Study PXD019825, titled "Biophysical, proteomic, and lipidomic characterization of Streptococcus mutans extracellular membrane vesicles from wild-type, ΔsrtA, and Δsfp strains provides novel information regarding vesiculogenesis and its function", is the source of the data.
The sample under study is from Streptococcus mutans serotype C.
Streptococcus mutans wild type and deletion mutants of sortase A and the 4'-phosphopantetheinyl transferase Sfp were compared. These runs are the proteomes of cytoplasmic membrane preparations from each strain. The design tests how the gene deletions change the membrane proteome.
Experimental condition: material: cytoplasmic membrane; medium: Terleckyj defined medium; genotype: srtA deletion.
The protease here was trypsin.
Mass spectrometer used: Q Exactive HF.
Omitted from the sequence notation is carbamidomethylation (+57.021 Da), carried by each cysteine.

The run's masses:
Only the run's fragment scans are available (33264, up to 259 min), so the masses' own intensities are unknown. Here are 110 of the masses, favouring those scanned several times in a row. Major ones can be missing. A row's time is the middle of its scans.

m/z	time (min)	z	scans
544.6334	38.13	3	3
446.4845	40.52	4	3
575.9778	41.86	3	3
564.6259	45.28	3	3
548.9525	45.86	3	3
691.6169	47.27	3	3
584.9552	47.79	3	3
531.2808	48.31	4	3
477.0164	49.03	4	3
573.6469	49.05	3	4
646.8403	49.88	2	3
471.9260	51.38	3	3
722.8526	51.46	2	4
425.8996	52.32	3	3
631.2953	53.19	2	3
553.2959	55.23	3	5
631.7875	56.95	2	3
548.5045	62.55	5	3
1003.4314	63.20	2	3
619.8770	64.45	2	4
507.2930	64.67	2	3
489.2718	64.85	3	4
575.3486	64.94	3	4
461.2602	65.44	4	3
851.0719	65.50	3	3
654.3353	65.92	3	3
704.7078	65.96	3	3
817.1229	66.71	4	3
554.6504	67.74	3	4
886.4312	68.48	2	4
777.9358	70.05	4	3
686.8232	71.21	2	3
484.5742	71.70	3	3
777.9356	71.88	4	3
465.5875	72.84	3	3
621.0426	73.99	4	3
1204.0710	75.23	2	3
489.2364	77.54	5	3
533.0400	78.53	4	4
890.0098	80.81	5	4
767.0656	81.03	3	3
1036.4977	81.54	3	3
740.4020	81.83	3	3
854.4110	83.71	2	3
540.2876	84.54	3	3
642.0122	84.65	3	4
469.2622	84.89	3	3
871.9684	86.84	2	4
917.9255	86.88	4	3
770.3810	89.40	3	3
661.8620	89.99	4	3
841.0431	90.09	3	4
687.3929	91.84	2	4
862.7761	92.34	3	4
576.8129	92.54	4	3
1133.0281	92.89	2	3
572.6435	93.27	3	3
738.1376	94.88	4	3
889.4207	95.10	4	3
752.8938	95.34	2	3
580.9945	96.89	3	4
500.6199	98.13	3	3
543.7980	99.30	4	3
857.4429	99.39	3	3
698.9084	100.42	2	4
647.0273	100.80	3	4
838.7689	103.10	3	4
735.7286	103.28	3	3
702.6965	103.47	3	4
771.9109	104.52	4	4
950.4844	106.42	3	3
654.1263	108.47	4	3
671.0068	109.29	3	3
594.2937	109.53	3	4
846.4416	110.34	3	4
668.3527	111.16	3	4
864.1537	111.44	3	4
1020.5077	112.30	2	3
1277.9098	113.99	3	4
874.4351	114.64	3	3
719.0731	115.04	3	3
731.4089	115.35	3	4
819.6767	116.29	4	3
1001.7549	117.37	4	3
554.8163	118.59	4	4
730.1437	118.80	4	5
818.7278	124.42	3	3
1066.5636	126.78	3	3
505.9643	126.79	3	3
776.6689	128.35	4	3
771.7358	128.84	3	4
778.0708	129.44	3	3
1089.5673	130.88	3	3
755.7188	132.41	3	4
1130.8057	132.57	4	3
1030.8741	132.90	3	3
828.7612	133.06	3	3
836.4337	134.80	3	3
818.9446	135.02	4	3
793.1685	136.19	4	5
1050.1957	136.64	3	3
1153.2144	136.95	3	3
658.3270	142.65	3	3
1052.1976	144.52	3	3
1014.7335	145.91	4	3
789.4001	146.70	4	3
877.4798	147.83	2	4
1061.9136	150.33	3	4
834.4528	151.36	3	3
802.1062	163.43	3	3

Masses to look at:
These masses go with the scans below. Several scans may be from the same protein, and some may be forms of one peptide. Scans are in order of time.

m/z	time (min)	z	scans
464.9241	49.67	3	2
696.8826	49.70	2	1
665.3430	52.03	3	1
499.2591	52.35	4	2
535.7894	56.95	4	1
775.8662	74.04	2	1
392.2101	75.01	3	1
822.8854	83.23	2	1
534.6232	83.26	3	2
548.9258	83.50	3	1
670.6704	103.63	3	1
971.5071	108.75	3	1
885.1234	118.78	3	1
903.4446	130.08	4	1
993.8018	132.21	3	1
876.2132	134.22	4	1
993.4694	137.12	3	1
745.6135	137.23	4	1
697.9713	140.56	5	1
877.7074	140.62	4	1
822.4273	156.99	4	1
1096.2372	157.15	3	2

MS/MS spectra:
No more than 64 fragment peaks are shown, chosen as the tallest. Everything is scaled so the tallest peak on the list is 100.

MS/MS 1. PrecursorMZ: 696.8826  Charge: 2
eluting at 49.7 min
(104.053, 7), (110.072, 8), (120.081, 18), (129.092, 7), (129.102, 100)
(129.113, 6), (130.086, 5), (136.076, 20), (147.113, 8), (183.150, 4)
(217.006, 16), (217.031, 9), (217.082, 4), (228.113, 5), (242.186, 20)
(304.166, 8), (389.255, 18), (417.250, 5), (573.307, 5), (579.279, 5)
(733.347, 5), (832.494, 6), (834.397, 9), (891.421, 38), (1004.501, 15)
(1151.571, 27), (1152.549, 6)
Leading candidate: IKFIGPSASVMDK
Match probability: 99%
Matched peaks: 147.113 y1 | 579.279 y5 | 834.397 y8 | 891.421 y9 | 1004.501 y10 | 1151.571 y11 | 242.186 b2 | 389.255 b3 | 129.102 y1-H2O | 130.086 y1-NH3 | 104.053 imm. M | 120.081 imm. F

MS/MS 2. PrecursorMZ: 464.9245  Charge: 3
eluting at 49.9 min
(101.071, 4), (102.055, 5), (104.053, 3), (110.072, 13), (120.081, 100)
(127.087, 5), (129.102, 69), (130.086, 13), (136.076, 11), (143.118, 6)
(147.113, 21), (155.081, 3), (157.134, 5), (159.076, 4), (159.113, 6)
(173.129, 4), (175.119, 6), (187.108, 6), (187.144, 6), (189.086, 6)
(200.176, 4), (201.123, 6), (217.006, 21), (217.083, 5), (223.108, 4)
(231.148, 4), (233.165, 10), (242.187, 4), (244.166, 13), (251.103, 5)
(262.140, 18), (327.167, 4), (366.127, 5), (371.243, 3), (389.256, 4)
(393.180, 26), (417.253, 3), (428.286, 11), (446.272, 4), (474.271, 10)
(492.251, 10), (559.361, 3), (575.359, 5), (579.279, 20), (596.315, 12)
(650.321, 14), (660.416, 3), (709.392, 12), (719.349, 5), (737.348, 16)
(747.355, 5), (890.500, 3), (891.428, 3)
Same neutral mass as scan 1, in a different charge state and at about the same time. Shared peaks include scan 1's b2, b3, y1, y5 and y9.
Leading candidate: IKFIGPSASVMDK
Match probability: 99%
Matched peaks: 147.113 y1 | 262.140 y2 | 393.180 y3 | 492.251 y4 | 579.279 y5 | 650.321 y6 | 737.348 y7 | 891.428 y9 | 242.187 b2 | 389.256 b3 | 559.361 b5 | 129.102 y1-H2O | 130.086 y1-NH3 | 719.349 y7-H2O | 371.243 b3-H2O | 127.087 internal-GP-CO | 155.081 internal-GP | 159.076 internal-SA | 159.113 internal-SV-CO | 187.108 internal-SV | 104.053 imm. M | 120.081 imm. F

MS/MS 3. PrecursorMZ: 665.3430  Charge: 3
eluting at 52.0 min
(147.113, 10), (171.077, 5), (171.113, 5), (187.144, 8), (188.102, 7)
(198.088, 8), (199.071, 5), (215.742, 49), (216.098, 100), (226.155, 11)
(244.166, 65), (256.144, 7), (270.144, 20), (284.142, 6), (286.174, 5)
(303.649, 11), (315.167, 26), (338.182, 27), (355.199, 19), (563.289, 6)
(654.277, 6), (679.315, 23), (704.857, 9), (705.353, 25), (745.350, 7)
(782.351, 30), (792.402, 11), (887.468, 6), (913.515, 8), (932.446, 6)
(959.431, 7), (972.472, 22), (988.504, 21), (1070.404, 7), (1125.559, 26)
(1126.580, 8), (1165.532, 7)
Leading candidate: TNVALSPWHTTYHIEPK
Match probability: 99%
Matched peaks: 147.113 y1 | 244.166 y2 | 887.468 y7 | 988.504 y8 | 1125.559 y9 | 563.289 y9++ | 704.857 y11++ | 216.098 b2 | 315.167 b3 | 226.155 y2-H2O | 355.199 y3-H2O | 198.088 b2-H2O | 199.071 b2-NH3 | 188.102 a2 | 171.113 internal-VA | 256.144 internal-PW-CO | 284.142 internal-PW

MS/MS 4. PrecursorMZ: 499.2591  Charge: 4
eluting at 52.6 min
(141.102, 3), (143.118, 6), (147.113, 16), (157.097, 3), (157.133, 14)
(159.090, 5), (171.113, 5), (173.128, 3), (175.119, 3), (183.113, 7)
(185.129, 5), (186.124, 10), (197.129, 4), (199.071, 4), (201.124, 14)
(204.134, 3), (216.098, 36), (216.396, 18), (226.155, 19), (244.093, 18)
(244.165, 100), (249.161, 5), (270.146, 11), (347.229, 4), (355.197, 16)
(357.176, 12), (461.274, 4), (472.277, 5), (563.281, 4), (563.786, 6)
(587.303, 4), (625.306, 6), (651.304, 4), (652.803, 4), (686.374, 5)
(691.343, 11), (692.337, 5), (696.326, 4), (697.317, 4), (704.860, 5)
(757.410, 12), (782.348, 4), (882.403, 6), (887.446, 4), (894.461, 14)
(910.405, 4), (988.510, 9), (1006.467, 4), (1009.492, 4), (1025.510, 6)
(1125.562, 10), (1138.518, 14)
Same neutral mass as scan 3, in a different charge state. Recurring here: scan 3's b2, y1, y2, y8, y9, y9++ and y11++.
Leading candidate: TNVALSPWHTTYHIEPK
Match probability: 90%
Matched peaks: 147.113 y1 | 244.165 y2 | 887.446 y7 | 988.510 y8 | 1125.562 y9 | 563.281 y9++ | 704.860 y11++ | 216.098 b2 | 226.155 y2-H2O | 355.197 y3-H2O | 199.071 b2-NH3 | 143.118 internal-VA-CO | 157.133 internal-AL-CO | 171.113 internal-VA | 173.128 internal-LS-CO | 183.113 internal-LS-H2O | 185.129 internal-AL | 201.124 internal-LS | 159.090 imm. W | 563.786 y9++ 13C

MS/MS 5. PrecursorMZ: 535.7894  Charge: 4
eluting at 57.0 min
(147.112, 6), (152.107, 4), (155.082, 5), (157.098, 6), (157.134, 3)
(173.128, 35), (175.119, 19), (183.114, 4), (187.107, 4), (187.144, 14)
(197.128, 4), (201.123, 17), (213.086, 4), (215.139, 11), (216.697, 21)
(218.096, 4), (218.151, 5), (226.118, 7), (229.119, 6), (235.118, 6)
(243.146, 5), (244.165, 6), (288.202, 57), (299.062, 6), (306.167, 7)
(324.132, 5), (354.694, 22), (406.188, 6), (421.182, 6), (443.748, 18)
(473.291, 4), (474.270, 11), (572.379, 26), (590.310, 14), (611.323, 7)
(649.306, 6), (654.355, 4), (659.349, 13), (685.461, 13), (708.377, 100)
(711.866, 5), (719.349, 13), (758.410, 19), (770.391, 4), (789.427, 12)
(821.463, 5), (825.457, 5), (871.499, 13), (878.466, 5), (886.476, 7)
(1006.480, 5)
Leading candidate: ITVNKKDVEEYIPHADLR
Match probability: 90%
Matched peaks: 175.119 y1 | 288.202 y2 | 474.270 y4 | 611.323 y5 | 306.167 y5++ | 708.377 y6 | 354.694 y6++ | 821.463 y7 | 215.139 b2 | 197.128 b2-H2O | 187.144 a2 | 173.128 internal-TV-CO | 183.114 internal-TV-H2O | 201.123 internal-TV | 229.119 internal-VE | 235.118 internal-PH | 243.146 internal-NK | 324.132 internal-HAD | 421.182 internal-PHAD

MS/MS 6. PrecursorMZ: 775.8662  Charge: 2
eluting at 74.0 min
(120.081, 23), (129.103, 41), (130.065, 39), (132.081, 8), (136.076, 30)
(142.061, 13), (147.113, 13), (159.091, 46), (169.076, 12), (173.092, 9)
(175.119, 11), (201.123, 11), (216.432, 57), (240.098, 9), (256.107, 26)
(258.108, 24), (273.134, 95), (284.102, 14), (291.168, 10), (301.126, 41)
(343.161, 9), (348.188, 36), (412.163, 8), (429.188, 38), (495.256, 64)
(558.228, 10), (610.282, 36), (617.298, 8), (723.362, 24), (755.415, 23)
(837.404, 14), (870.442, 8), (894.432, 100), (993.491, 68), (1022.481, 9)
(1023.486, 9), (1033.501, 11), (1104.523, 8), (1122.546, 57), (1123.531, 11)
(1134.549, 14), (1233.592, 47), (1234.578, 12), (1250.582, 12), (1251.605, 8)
Leading candidate: NWQEVGNLDFGGSK
Match probability: 99%
Matched peaks: 147.113 y1 | 291.168 y3 | 348.188 y4 | 495.256 y5 | 610.282 y6 | 723.362 y7 | 837.404 y8 | 894.432 y9 | 993.491 y10 | 1122.546 y11 | 1250.582 y12 | 301.126 b2 | 429.188 b3 | 558.228 b4 | 129.103 y1-H2O | 1104.523 y11-H2O | 1233.592 y12-NH3 | 617.298 y12-NH3++ | 284.102 b2-NH3 | 412.163 b3-NH3 | 273.134 a2 | 240.098 internal-QE-H2O | 258.108 internal-QE | 343.161 internal-NLD | 120.081 imm. F | 159.091 imm. W

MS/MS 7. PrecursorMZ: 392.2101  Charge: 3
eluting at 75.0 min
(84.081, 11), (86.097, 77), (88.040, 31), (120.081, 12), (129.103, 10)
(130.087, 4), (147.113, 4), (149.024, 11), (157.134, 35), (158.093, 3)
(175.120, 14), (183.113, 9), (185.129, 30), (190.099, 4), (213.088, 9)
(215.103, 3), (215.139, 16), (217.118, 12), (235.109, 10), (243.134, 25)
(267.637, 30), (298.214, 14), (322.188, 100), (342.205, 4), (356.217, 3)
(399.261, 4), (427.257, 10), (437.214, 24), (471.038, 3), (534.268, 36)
Leading candidate: ALLEVDPDFR
Match probability: 99%
Matched peaks: 175.120 y1 | 322.188 y2 | 437.214 y3 | 534.268 y4 | 267.637 y4++ | 185.129 b2 | 298.214 b3 | 427.257 b4 | 158.093 y1-NH3 | 157.134 a2 | 399.261 a4 | 213.088 internal-DP | 215.103 internal-VD | 215.139 internal-LE-CO | 243.134 internal-LE | 342.205 internal-LEV | 356.217 internal-LLE | 86.097 imm. L/I | 88.040 imm. D | 120.081 imm. F

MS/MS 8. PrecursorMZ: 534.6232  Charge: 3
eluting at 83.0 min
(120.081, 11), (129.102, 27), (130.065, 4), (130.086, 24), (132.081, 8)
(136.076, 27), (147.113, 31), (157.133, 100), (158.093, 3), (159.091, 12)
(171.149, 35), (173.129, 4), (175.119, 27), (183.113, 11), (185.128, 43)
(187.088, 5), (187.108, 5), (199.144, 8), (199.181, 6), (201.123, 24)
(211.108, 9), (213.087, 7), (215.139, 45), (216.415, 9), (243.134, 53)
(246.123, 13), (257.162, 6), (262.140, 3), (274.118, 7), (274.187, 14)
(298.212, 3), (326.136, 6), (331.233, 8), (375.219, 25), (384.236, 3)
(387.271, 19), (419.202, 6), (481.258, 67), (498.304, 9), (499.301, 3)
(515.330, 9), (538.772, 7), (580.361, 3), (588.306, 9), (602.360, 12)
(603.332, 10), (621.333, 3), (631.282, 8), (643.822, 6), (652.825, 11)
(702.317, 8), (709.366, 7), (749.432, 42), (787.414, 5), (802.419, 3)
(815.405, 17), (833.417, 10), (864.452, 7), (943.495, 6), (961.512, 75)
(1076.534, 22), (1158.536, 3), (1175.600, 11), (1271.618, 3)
Against scan 7, this peptide measures about 427.24 Da heavier. Shared peaks include that scan's b2 and b3. Shifted by that mass, divided by the ion's charge: that scan's y1 to 602.360 (y5 here), y2 to 749.432 (y6 here), y3 to 864.452 (y7 here), y4 to 961.512 (y8 here), y4++ to 481.258 (y8++ here).
Leading candidate: ALLEVDPDFRDALK
Match probability: 99%
Matched peaks: 147.113 y1 | 331.233 y3 | 602.360 y5 | 749.432 y6 | 375.219 y6++ | 864.452 y7 | 961.512 y8 | 481.258 y8++ | 1076.534 y9 | 538.772 y9++ | 1175.600 y10 | 588.306 y10++ | 652.825 y11++ | 709.366 y12++ | 185.128 b2 | 298.212 b3 | 1271.618 b11 | 129.102 y1-H2O | 130.086 y1-NH3 | 943.495 y8-H2O | 643.822 y11-H2O++ | 157.133 a2 | 213.087 internal-DP | 215.139 internal-LE-CO | 243.134 internal-LE | 419.202 internal-DFR | 631.282 internal-PDFRD | 702.317 internal-PDFRDA | 120.081 imm. F

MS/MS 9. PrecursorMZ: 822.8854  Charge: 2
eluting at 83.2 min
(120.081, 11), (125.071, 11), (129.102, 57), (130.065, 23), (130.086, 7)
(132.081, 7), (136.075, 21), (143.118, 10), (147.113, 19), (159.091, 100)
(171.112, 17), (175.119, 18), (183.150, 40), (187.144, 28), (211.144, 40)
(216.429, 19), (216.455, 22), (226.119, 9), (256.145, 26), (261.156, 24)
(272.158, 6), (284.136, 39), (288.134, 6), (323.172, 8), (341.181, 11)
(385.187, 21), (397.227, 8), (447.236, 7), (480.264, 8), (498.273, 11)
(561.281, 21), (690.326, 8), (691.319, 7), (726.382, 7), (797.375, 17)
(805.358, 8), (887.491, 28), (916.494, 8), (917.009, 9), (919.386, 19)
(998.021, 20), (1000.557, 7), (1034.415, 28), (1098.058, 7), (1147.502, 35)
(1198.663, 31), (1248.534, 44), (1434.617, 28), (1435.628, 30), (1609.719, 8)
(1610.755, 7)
Leading candidate: LPWTLDNDENWNK
Match probability: 99%
Matched peaks: 147.113 y1 | 261.156 y2 | 447.236 y3 | 561.281 y4 | 690.326 y5 | 805.358 y6 | 919.386 y7 | 1034.415 y8 | 1147.502 y9 | 1248.534 y10 | 1434.617 y11 | 211.144 b2 | 397.227 b3 | 498.273 b4 | 726.382 b6 | 129.102 y1-H2O | 130.086 y1-NH3 | 480.264 b4-H2O | 183.150 a2 | 288.134 internal-WT | 385.187 internal-PWT | 159.091 imm. W | 1435.628 y11 13C

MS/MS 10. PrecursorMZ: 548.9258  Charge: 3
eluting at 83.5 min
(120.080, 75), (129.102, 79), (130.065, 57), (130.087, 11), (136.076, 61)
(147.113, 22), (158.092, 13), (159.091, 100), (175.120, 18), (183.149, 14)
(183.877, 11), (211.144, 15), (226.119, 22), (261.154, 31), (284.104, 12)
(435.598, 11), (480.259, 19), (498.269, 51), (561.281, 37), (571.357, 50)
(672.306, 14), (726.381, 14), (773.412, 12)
Same neutral mass as scan 9, in a different charge state and at about the same time. Recurring here: that scan's b2, b4, b6, y1, y2 and y4.
Leading candidate: LPWTLDNDENWNK
Match probability: 99%
Matched peaks: 147.113 y1 | 261.154 y2 | 561.281 y4 | 211.144 b2 | 498.269 b4 | 726.381 b6 | 129.102 y1-H2O | 130.087 y1-NH3 | 672.306 y5-H2O | 480.259 b4-H2O | 183.149 a2 | 159.091 imm. W

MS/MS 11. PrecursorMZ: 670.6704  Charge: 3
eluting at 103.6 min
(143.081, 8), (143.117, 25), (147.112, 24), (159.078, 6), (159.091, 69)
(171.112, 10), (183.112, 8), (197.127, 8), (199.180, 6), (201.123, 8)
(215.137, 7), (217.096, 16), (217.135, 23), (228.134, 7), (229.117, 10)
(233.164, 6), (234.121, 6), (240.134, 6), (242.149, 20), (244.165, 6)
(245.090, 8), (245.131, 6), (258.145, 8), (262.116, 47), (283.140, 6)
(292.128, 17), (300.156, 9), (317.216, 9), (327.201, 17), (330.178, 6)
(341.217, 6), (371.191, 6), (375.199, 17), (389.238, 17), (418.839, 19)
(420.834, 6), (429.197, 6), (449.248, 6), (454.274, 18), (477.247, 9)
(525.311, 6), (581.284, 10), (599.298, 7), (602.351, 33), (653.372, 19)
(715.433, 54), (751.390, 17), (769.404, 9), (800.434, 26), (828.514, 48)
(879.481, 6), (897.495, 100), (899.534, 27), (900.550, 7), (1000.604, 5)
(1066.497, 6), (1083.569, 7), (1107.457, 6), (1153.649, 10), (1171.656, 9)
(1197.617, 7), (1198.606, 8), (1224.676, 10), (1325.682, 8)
Leading candidate: FNLFYQNWPFGAAHGLK
Match probability: 99%
Matched peaks: 147.112 y1 | 317.216 y3 | 454.274 y4 | 525.311 y5 | 653.372 y7 | 800.434 y8 | 897.495 y9 | 449.248 y9++ | 1083.569 y10 | 1197.617 y11 | 1325.682 y12 | 262.116 b2 | 375.199 b3 | 245.090 b2-NH3 | 234.121 a2 | 581.284 internal-PFGAAH | 159.091 imm. W

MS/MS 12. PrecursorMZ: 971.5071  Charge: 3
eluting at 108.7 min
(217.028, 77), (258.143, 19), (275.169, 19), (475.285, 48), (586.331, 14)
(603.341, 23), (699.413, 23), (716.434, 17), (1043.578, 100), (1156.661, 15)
Leading candidate: MKVNILMSTYNGQEFIAQQIQSIQK
Match probability: 90%
Matched peaks: 275.169 y2 | 475.285 y4 | 603.341 y5 | 716.434 y6 | 1043.578 y9 | 1156.661 y10 | 586.331 b5 | 699.413 b6 | 258.143 y2-NH3

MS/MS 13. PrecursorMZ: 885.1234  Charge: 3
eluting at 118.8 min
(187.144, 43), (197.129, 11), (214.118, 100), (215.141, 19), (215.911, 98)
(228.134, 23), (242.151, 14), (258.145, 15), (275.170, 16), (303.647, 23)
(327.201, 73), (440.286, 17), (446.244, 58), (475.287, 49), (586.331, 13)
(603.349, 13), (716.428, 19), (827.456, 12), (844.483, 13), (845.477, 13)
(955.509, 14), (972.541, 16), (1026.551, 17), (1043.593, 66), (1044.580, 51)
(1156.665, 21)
Relative to scan 12, the neutral mass is about 259.15 Da lighter. Shared peaks include that scan's y2, y4, y5, y6, y9 and y10.
Leading candidate: VNILMSTYNGQEFIAQQIQSIQK
Match probability: 99%
Matched peaks: 275.170 y2 | 475.287 y4 | 603.349 y5 | 716.428 y6 | 844.483 y7 | 972.541 y8 | 1043.593 y9 | 1156.665 y10 | 214.118 b2 | 327.201 b3 | 440.286 b4 | 258.145 y2-NH3 | 827.456 y7-NH3 | 955.509 y8-NH3 | 1026.551 y9-NH3 | 228.134 internal-NI | 242.151 internal-QI

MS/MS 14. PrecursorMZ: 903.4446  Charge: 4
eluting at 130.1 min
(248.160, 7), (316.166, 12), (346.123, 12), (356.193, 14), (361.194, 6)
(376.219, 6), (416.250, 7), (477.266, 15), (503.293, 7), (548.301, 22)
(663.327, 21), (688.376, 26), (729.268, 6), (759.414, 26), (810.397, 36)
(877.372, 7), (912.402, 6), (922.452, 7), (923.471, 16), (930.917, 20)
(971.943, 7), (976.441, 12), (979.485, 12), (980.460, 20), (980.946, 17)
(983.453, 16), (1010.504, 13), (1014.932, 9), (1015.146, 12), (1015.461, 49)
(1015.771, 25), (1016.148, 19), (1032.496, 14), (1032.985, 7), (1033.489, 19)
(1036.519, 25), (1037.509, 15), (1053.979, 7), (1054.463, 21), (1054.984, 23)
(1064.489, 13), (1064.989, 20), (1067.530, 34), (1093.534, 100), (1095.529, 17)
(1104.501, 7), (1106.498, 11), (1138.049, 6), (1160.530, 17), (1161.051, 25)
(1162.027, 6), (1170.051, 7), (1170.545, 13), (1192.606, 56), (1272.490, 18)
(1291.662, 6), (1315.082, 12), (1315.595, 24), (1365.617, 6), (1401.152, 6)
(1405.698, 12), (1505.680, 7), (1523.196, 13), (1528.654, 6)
Leading candidate: LVINQPFAVTSTEGSYDVFVNVVGGGYAGQSGAIR, carrying a potassium ion in place of a proton (+37.956 Da) at an undetermined site
Match probability: 40%
Matched peaks: 503.293 y5 | 688.376 y7 | 759.414 y8 | 979.485 y10 | 1036.519 y11 | 1093.534 y12 | 1192.606 y13 | 1291.662 y14 | 1405.698 y15 | 1170.545 y23++ | 1315.082 y26++ | 1162.027 y23-NH3++ | 316.166 internal-PFA | 356.193 internal-INQ | 1315.595 y26++ 13C

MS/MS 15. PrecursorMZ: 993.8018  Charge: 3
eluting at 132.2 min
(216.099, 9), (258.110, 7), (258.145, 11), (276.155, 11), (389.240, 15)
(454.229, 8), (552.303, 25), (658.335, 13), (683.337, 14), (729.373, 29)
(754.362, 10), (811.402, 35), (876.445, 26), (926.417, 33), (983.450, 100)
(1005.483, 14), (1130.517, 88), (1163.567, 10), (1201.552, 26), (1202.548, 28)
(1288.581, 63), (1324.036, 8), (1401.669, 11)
Leading candidate: KEDLTAAFESASQEALSAFGN(deam)GAMYLEK
Match probability: 98%
Matched peaks: 276.155 y2 | 389.240 y3 | 552.303 y4 | 683.337 y5 | 811.402 y7 | 926.417 y8 | 983.450 y9 | 1130.517 y10 | 1201.552 y11 | 1288.581 y12 | 1401.669 y13 | 258.145 b2 | 658.335 b6 | 729.373 b7 | 876.445 b8 | 1005.483 b9 | 1163.567 b11 | 754.362 b14++ | 216.099 internal-SQ | 258.110 internal-QE | 1202.548 y11 13C

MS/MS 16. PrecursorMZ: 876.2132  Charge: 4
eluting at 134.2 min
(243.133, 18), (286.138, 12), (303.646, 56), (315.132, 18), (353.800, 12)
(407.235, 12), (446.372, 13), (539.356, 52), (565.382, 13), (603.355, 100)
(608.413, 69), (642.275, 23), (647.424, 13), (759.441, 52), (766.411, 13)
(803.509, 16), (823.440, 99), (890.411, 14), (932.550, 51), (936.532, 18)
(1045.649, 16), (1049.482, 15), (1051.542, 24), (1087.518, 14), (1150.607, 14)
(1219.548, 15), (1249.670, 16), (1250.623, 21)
Leading candidate: AKVPVIPGSDGEVFTAQEALEIAQDIGYPVM(ox)LK
Match probability: 90%
Matched peaks: 407.235 y3 | 603.355 y5 | 766.411 y6 | 823.440 y7 | 936.532 y8 | 1051.542 y9 | 1250.623 y11 | 608.413 b6 | 1150.607 b12 | 1249.670 b13 | 539.356 y5-CH4SO | 759.441 y7-CH4SO | 243.133 internal-LE | 286.138 internal-GEV | 315.132 internal-AQD

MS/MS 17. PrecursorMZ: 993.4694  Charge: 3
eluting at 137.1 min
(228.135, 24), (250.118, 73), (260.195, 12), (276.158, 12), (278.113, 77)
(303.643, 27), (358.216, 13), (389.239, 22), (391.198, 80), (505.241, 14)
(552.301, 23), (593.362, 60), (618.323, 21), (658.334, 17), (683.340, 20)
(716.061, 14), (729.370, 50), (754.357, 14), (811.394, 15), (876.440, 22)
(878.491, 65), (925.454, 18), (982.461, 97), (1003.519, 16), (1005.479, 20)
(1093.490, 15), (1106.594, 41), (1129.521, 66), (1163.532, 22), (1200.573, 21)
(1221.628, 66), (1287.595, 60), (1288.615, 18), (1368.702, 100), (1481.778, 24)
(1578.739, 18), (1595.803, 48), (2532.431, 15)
Relative to scan 15, the neutral mass is about 1.00 Da lighter. Recurring here: scan 15's b8, b9, b14++, y2, y3, y4, y5 and y7. Moved by the same mass: that scan's y9 to 982.461, y10 to 1129.521, y11 to 1200.573, y12 to 1287.595.
Leading candidate: KEDLTAAFESASQEALSAFGNGAMYLEK
Match probability: 90%
Matched peaks: 276.158 y2 | 389.239 y3 | 552.301 y4 | 683.340 y5 | 811.394 y7 | 925.454 y8 | 982.461 y9 | 1129.521 y10 | 1200.573 y11 | 1287.595 y12 | 658.334 b6 | 729.370 b7 | 876.440 b8 | 1005.479 b9 | 1163.532 b11 | 754.357 b14++ | 1578.739 b15
Likely interfering peptide: NYLNLFDIDGLDYGLIK, charge 2, m/z 993.52; its peaks: 260.195 y2 | 278.113 b2 | 391.198 b3 | 505.241 b4 | 593.362 y5 | 618.323 b5 | 878.491 y8 | 1221.628 y11 | 1368.702 y12 | 1481.778 y13

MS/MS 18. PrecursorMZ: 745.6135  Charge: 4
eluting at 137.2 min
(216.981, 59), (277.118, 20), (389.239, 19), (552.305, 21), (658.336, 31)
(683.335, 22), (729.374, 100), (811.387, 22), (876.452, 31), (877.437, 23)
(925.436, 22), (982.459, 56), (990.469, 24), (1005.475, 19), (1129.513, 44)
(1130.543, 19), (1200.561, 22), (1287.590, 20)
Leading candidate: KEDLTAAFESASQEALSAFGNGAMYLEK at M+1
Match probability: 90%
Matched peaks: 389.239 y3 | 552.305 y4 | 683.335 y5 | 811.387 y7 | 925.436 y8 | 982.459 y9 | 1129.513 y10 | 1200.561 y11 | 1287.590 y12 | 658.336 b6 | 729.374 b7 | 876.452 b8 | 1005.475 b9 | 990.469 b19-NH3++ | 277.118 internal-FE

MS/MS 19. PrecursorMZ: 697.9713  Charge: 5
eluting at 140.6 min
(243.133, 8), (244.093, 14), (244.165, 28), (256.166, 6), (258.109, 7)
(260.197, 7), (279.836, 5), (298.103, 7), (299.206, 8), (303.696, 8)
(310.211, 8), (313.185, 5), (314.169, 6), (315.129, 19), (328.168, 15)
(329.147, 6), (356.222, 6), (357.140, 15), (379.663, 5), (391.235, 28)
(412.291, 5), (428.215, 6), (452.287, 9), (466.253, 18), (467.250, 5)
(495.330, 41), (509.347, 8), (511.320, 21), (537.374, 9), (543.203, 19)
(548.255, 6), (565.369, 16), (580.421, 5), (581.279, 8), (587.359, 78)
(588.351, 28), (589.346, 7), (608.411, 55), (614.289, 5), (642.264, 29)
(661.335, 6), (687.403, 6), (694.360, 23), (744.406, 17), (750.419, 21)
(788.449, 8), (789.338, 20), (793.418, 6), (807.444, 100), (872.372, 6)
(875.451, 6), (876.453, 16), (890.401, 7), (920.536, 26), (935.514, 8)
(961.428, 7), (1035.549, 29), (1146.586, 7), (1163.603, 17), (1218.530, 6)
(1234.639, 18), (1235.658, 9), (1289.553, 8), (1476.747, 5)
Compared with scan 16, the neutral mass is about 16.00 Da lighter. Recurring here: that scan's b6. Shifted by that mass: that scan's y3 to 391.235, y5 to 587.359, y6 to 750.419, y7 to 807.444, y8 to 920.536.
Leading candidate: AKVPVIPGSDGEVFTAQEALEIAQDIGYPVMLK
Match probability: 90%
Matched peaks: 260.197 y2 | 391.235 y3 | 587.359 y5 | 750.419 y6 | 807.444 y7 | 920.536 y8 | 1035.549 y9 | 1163.603 y10 | 1234.639 y11 | 1476.747 y13 | 299.206 b3 | 495.330 b5 | 608.411 b6 | 1146.586 y10-NH3 | 694.360 parent-H2O^5 | 243.133 internal-LE | 244.093 internal-QD | 258.109 internal-QE | 310.211 internal-PVI | 313.185 internal-IAQ | 314.169 internal-EAL | 315.129 internal-AQD | 328.168 internal-PVM | 329.147 internal-AQE | 357.140 internal-PGSD | 428.215 internal-IAQD | 543.203 internal-PGSDGE

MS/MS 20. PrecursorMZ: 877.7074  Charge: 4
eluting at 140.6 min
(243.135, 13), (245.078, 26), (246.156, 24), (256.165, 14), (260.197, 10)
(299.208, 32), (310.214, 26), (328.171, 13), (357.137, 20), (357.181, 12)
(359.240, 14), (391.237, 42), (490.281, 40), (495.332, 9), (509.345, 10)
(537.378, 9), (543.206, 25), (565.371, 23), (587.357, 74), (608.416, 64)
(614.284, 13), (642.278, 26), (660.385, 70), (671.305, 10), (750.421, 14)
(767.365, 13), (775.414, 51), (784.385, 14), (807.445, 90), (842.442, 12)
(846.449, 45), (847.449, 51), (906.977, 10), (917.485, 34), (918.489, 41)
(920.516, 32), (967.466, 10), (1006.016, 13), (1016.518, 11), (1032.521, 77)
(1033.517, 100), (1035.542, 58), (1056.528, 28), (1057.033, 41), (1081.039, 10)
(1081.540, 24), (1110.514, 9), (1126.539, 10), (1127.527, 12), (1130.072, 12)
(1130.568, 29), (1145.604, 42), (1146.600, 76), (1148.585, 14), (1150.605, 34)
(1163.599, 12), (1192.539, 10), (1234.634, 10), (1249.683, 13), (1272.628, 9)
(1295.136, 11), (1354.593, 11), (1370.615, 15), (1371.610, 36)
Compared with scan 19, this peptide measures about 21.98 Da heavier. Shared peaks include scan 19's y3, y5, y6, y7, y8, y9, y10 and y11.
Leading candidate: AKVPVIPGSDGEVFTAQEALEIAQDIGYPVMLK, carrying a sodium ion in place of a proton (+21.982 Da) at an undetermined site
Match probability: 90%
Matched peaks: 260.197 y2 | 391.237 y3 | 587.357 y5 | 750.421 y6 | 807.445 y7 | 920.516 y8 | 1035.542 y9 | 1163.599 y10 | 1234.634 y11 | 1006.016 y18++ | 1056.528 y19++ | 1130.072 y20++ | 1272.628 y23++ | 299.208 b3 | 495.332 b5 | 608.416 b6 | 1150.605 b12 | 1249.683 b13 | 1016.518 b20++ | 1081.039 b21++ | 1145.604 y10-H2O | 1146.600 y10-NH3 | 310.214 internal-PVI | 328.171 internal-PVM | 357.137 internal-PGSD | 543.206 internal-PGSDGE | 1057.033 y19++ 13C | 1081.540 b21++ 13C | 1130.568 y20++ 13C

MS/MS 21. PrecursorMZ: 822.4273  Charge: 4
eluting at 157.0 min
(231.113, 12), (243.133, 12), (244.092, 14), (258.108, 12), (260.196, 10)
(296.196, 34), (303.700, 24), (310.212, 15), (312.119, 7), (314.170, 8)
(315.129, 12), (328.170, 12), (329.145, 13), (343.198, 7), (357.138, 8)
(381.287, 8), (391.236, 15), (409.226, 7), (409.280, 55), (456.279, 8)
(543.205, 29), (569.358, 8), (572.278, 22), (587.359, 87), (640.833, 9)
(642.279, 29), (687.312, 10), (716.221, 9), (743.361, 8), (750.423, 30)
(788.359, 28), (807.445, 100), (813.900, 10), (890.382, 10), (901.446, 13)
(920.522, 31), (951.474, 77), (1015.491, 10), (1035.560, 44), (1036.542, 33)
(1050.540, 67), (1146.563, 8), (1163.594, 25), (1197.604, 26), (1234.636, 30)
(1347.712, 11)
Relative to scan 19, the neutral mass is about 199.14 Da lighter. Shared peaks include scan 19's y3, y5, y6, y7, y8, y9, y10 and y11. Moved by the same mass: that scan's b5 to 296.196 (b3 here), b6 to 409.280 (b4 here).
Leading candidate: VPVIPGSDGEVFTAQEALEIAQDIGYPVMLK
Match probability: 99%
Matched peaks: 260.196 y2 | 391.236 y3 | 587.359 y5 | 750.423 y6 | 807.445 y7 | 920.522 y8 | 1035.560 y9 | 1163.594 y10 | 1234.636 y11 | 1347.712 y12 | 296.196 b3 | 409.280 b4 | 951.474 b10 | 1050.540 b11 | 1197.604 b12 | 1036.542 y19-H2O++ | 381.287 a4 | 231.113 internal-VM | 243.133 internal-LE | 244.092 internal-QD | 258.108 internal-QE | 310.212 internal-PVI | 314.170 internal-EAL | 315.129 internal-AQD | 328.170 internal-PVM | 329.145 internal-AQE | 357.138 internal-PGSD | 543.205 internal-PGSDGE

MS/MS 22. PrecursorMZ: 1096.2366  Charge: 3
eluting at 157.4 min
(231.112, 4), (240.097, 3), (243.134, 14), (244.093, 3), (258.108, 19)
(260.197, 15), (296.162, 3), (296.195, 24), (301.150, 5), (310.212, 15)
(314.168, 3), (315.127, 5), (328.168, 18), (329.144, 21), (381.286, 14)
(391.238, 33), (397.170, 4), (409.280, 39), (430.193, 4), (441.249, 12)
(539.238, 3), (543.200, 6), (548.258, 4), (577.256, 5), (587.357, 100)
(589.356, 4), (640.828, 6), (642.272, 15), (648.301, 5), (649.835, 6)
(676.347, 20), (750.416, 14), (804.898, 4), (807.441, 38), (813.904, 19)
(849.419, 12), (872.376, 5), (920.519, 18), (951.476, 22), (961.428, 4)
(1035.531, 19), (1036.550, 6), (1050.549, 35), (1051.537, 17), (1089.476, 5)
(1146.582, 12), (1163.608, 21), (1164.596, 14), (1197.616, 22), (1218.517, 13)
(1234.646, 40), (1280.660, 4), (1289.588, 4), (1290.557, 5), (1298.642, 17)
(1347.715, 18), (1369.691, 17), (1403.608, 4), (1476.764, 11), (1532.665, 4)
The same neutral mass as scan 21, in a different charge state and at about the same time. Recurring here: scan 21's y3, y5, y6, y7, y8, y10, y11 and y12.
Leading candidate: VPVIPGSDGEVFTAQEALEIAQDIGYPVMLK
Match probability: 98%
Matched peaks: 260.197 y2 | 391.238 y3 | 587.357 y5 | 750.416 y6 | 807.441 y7 | 920.519 y8 | 1163.608 y10 | 1234.646 y11 | 1347.715 y12 | 1476.764 y13 | 296.195 b3 | 409.280 b4 | 951.476 b10 | 1050.549 b11 | 1197.616 b12 | 1298.642 b13 | 1369.691 b14 | 1146.582 y10-NH3 | 1036.550 y19-H2O++ | 1280.660 b13-H2O | 381.286 a4 | 240.097 internal-QE-H2O | 243.134 internal-LE | 244.093 internal-QD | 258.108 internal-QE | 296.162 internal-EAL-H2O | 301.150 internal-TAQ | 310.212 internal-PVI | 314.168 internal-EAL | 315.127 internal-AQD | 328.168 internal-PVM | 329.144 internal-AQE | 430.193 internal-TAQE | 441.249 internal-PVML | 543.200 internal-PGSDGE

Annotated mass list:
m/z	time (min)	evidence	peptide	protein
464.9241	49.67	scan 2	IKFIGPSASVMDK	accC
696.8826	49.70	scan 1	IKFIGPSASVMDK	accC
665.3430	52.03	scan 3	TNVALSPWHTTYHIEPK	scrB
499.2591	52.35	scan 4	TNVALSPWHTTYHIEPK	scrB
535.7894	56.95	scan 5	ITVNKKDVEEYIPHADLR	rpsI
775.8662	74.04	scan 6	NWQEVGNLDFGGSK	scrB
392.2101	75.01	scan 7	ALLEVDPDFR	rpsI
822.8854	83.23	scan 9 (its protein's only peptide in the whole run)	LPWTLDNDENWNK	SdpI family protein (A0AAX1K505) (rests on one peptide)
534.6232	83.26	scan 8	ALLEVDPDFRDALK	rpsI
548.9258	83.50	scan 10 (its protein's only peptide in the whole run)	LPWTLDNDENWNK	SdpI family protein (A0AAX1K505) (rests on one peptide)
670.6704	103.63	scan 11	FNLFYQNWPFGAAHGLK	scrB
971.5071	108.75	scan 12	MKVNILMSTYNGQEFIAQQIQSIQK	rgpB
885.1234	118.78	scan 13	VNILMSTYNGQEFIAQQIQSIQK	rgpB
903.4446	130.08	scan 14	LVINQPFAVTSTEGSYDVFVNVVGGGYAGQSGAIR and a potassium ion in place of a proton (+37.956 Da), position not fixed by the fragments (only a guess)	rpsI, if the peptide is right
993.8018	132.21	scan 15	KEDLTAAFESASQEALSAFGN(deam)GAMYLEK	accC
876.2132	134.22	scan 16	AKVPVIPGSDGEVFTAQEALEIAQDIGYPVM(ox)LK	accC
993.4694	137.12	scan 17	KEDLTAAFESASQEALSAFGNGAMYLEK	accC
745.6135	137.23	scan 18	KEDLTAAFESASQEALSAFGNGAMYLEK at M+1	accC
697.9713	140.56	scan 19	AKVPVIPGSDGEVFTAQEALEIAQDIGYPVMLK	accC
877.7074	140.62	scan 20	AKVPVIPGSDGEVFTAQEALEIAQDIGYPVMLK and a sodium ion in place of a proton (+21.982 Da), position not fixed by the fragments	accC
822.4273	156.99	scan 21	VPVIPGSDGEVFTAQEALEIAQDIGYPVMLK	accC
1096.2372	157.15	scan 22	VPVIPGSDGEVFTAQEALEIAQDIGYPVMLK	accC

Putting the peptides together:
- Scans 1, 2, 15, 16, 17, 18, 19, 20, 21 and 22: 4 peptides of Biotin carboxylase (accC, Q8DSN9). These scans cover residues 100-112, 126-158 and 174-201 of its 456 residues.
- Scans 3, 4, 6 and 11: 3 peptides of Sucrose-6-phosphate hydrolase (scrB, P13522). These scans cover residues 25-41, 58-74 and 204-217 of its 479 residues.
- Scans 5, 7 and 8: 3 peptides of Small ribosomal subunit protein uS9 (rpsI, Q8DW97). These scans cover residues 28-45 and 86-99 of its 130 residues. Scan 14 may belong here too.
- Scans 12 and 13: 2 peptides of Rhamnosyltransferase (rgpB, Q8DUS3). These scans cover residues 1-25 of its 311 residues.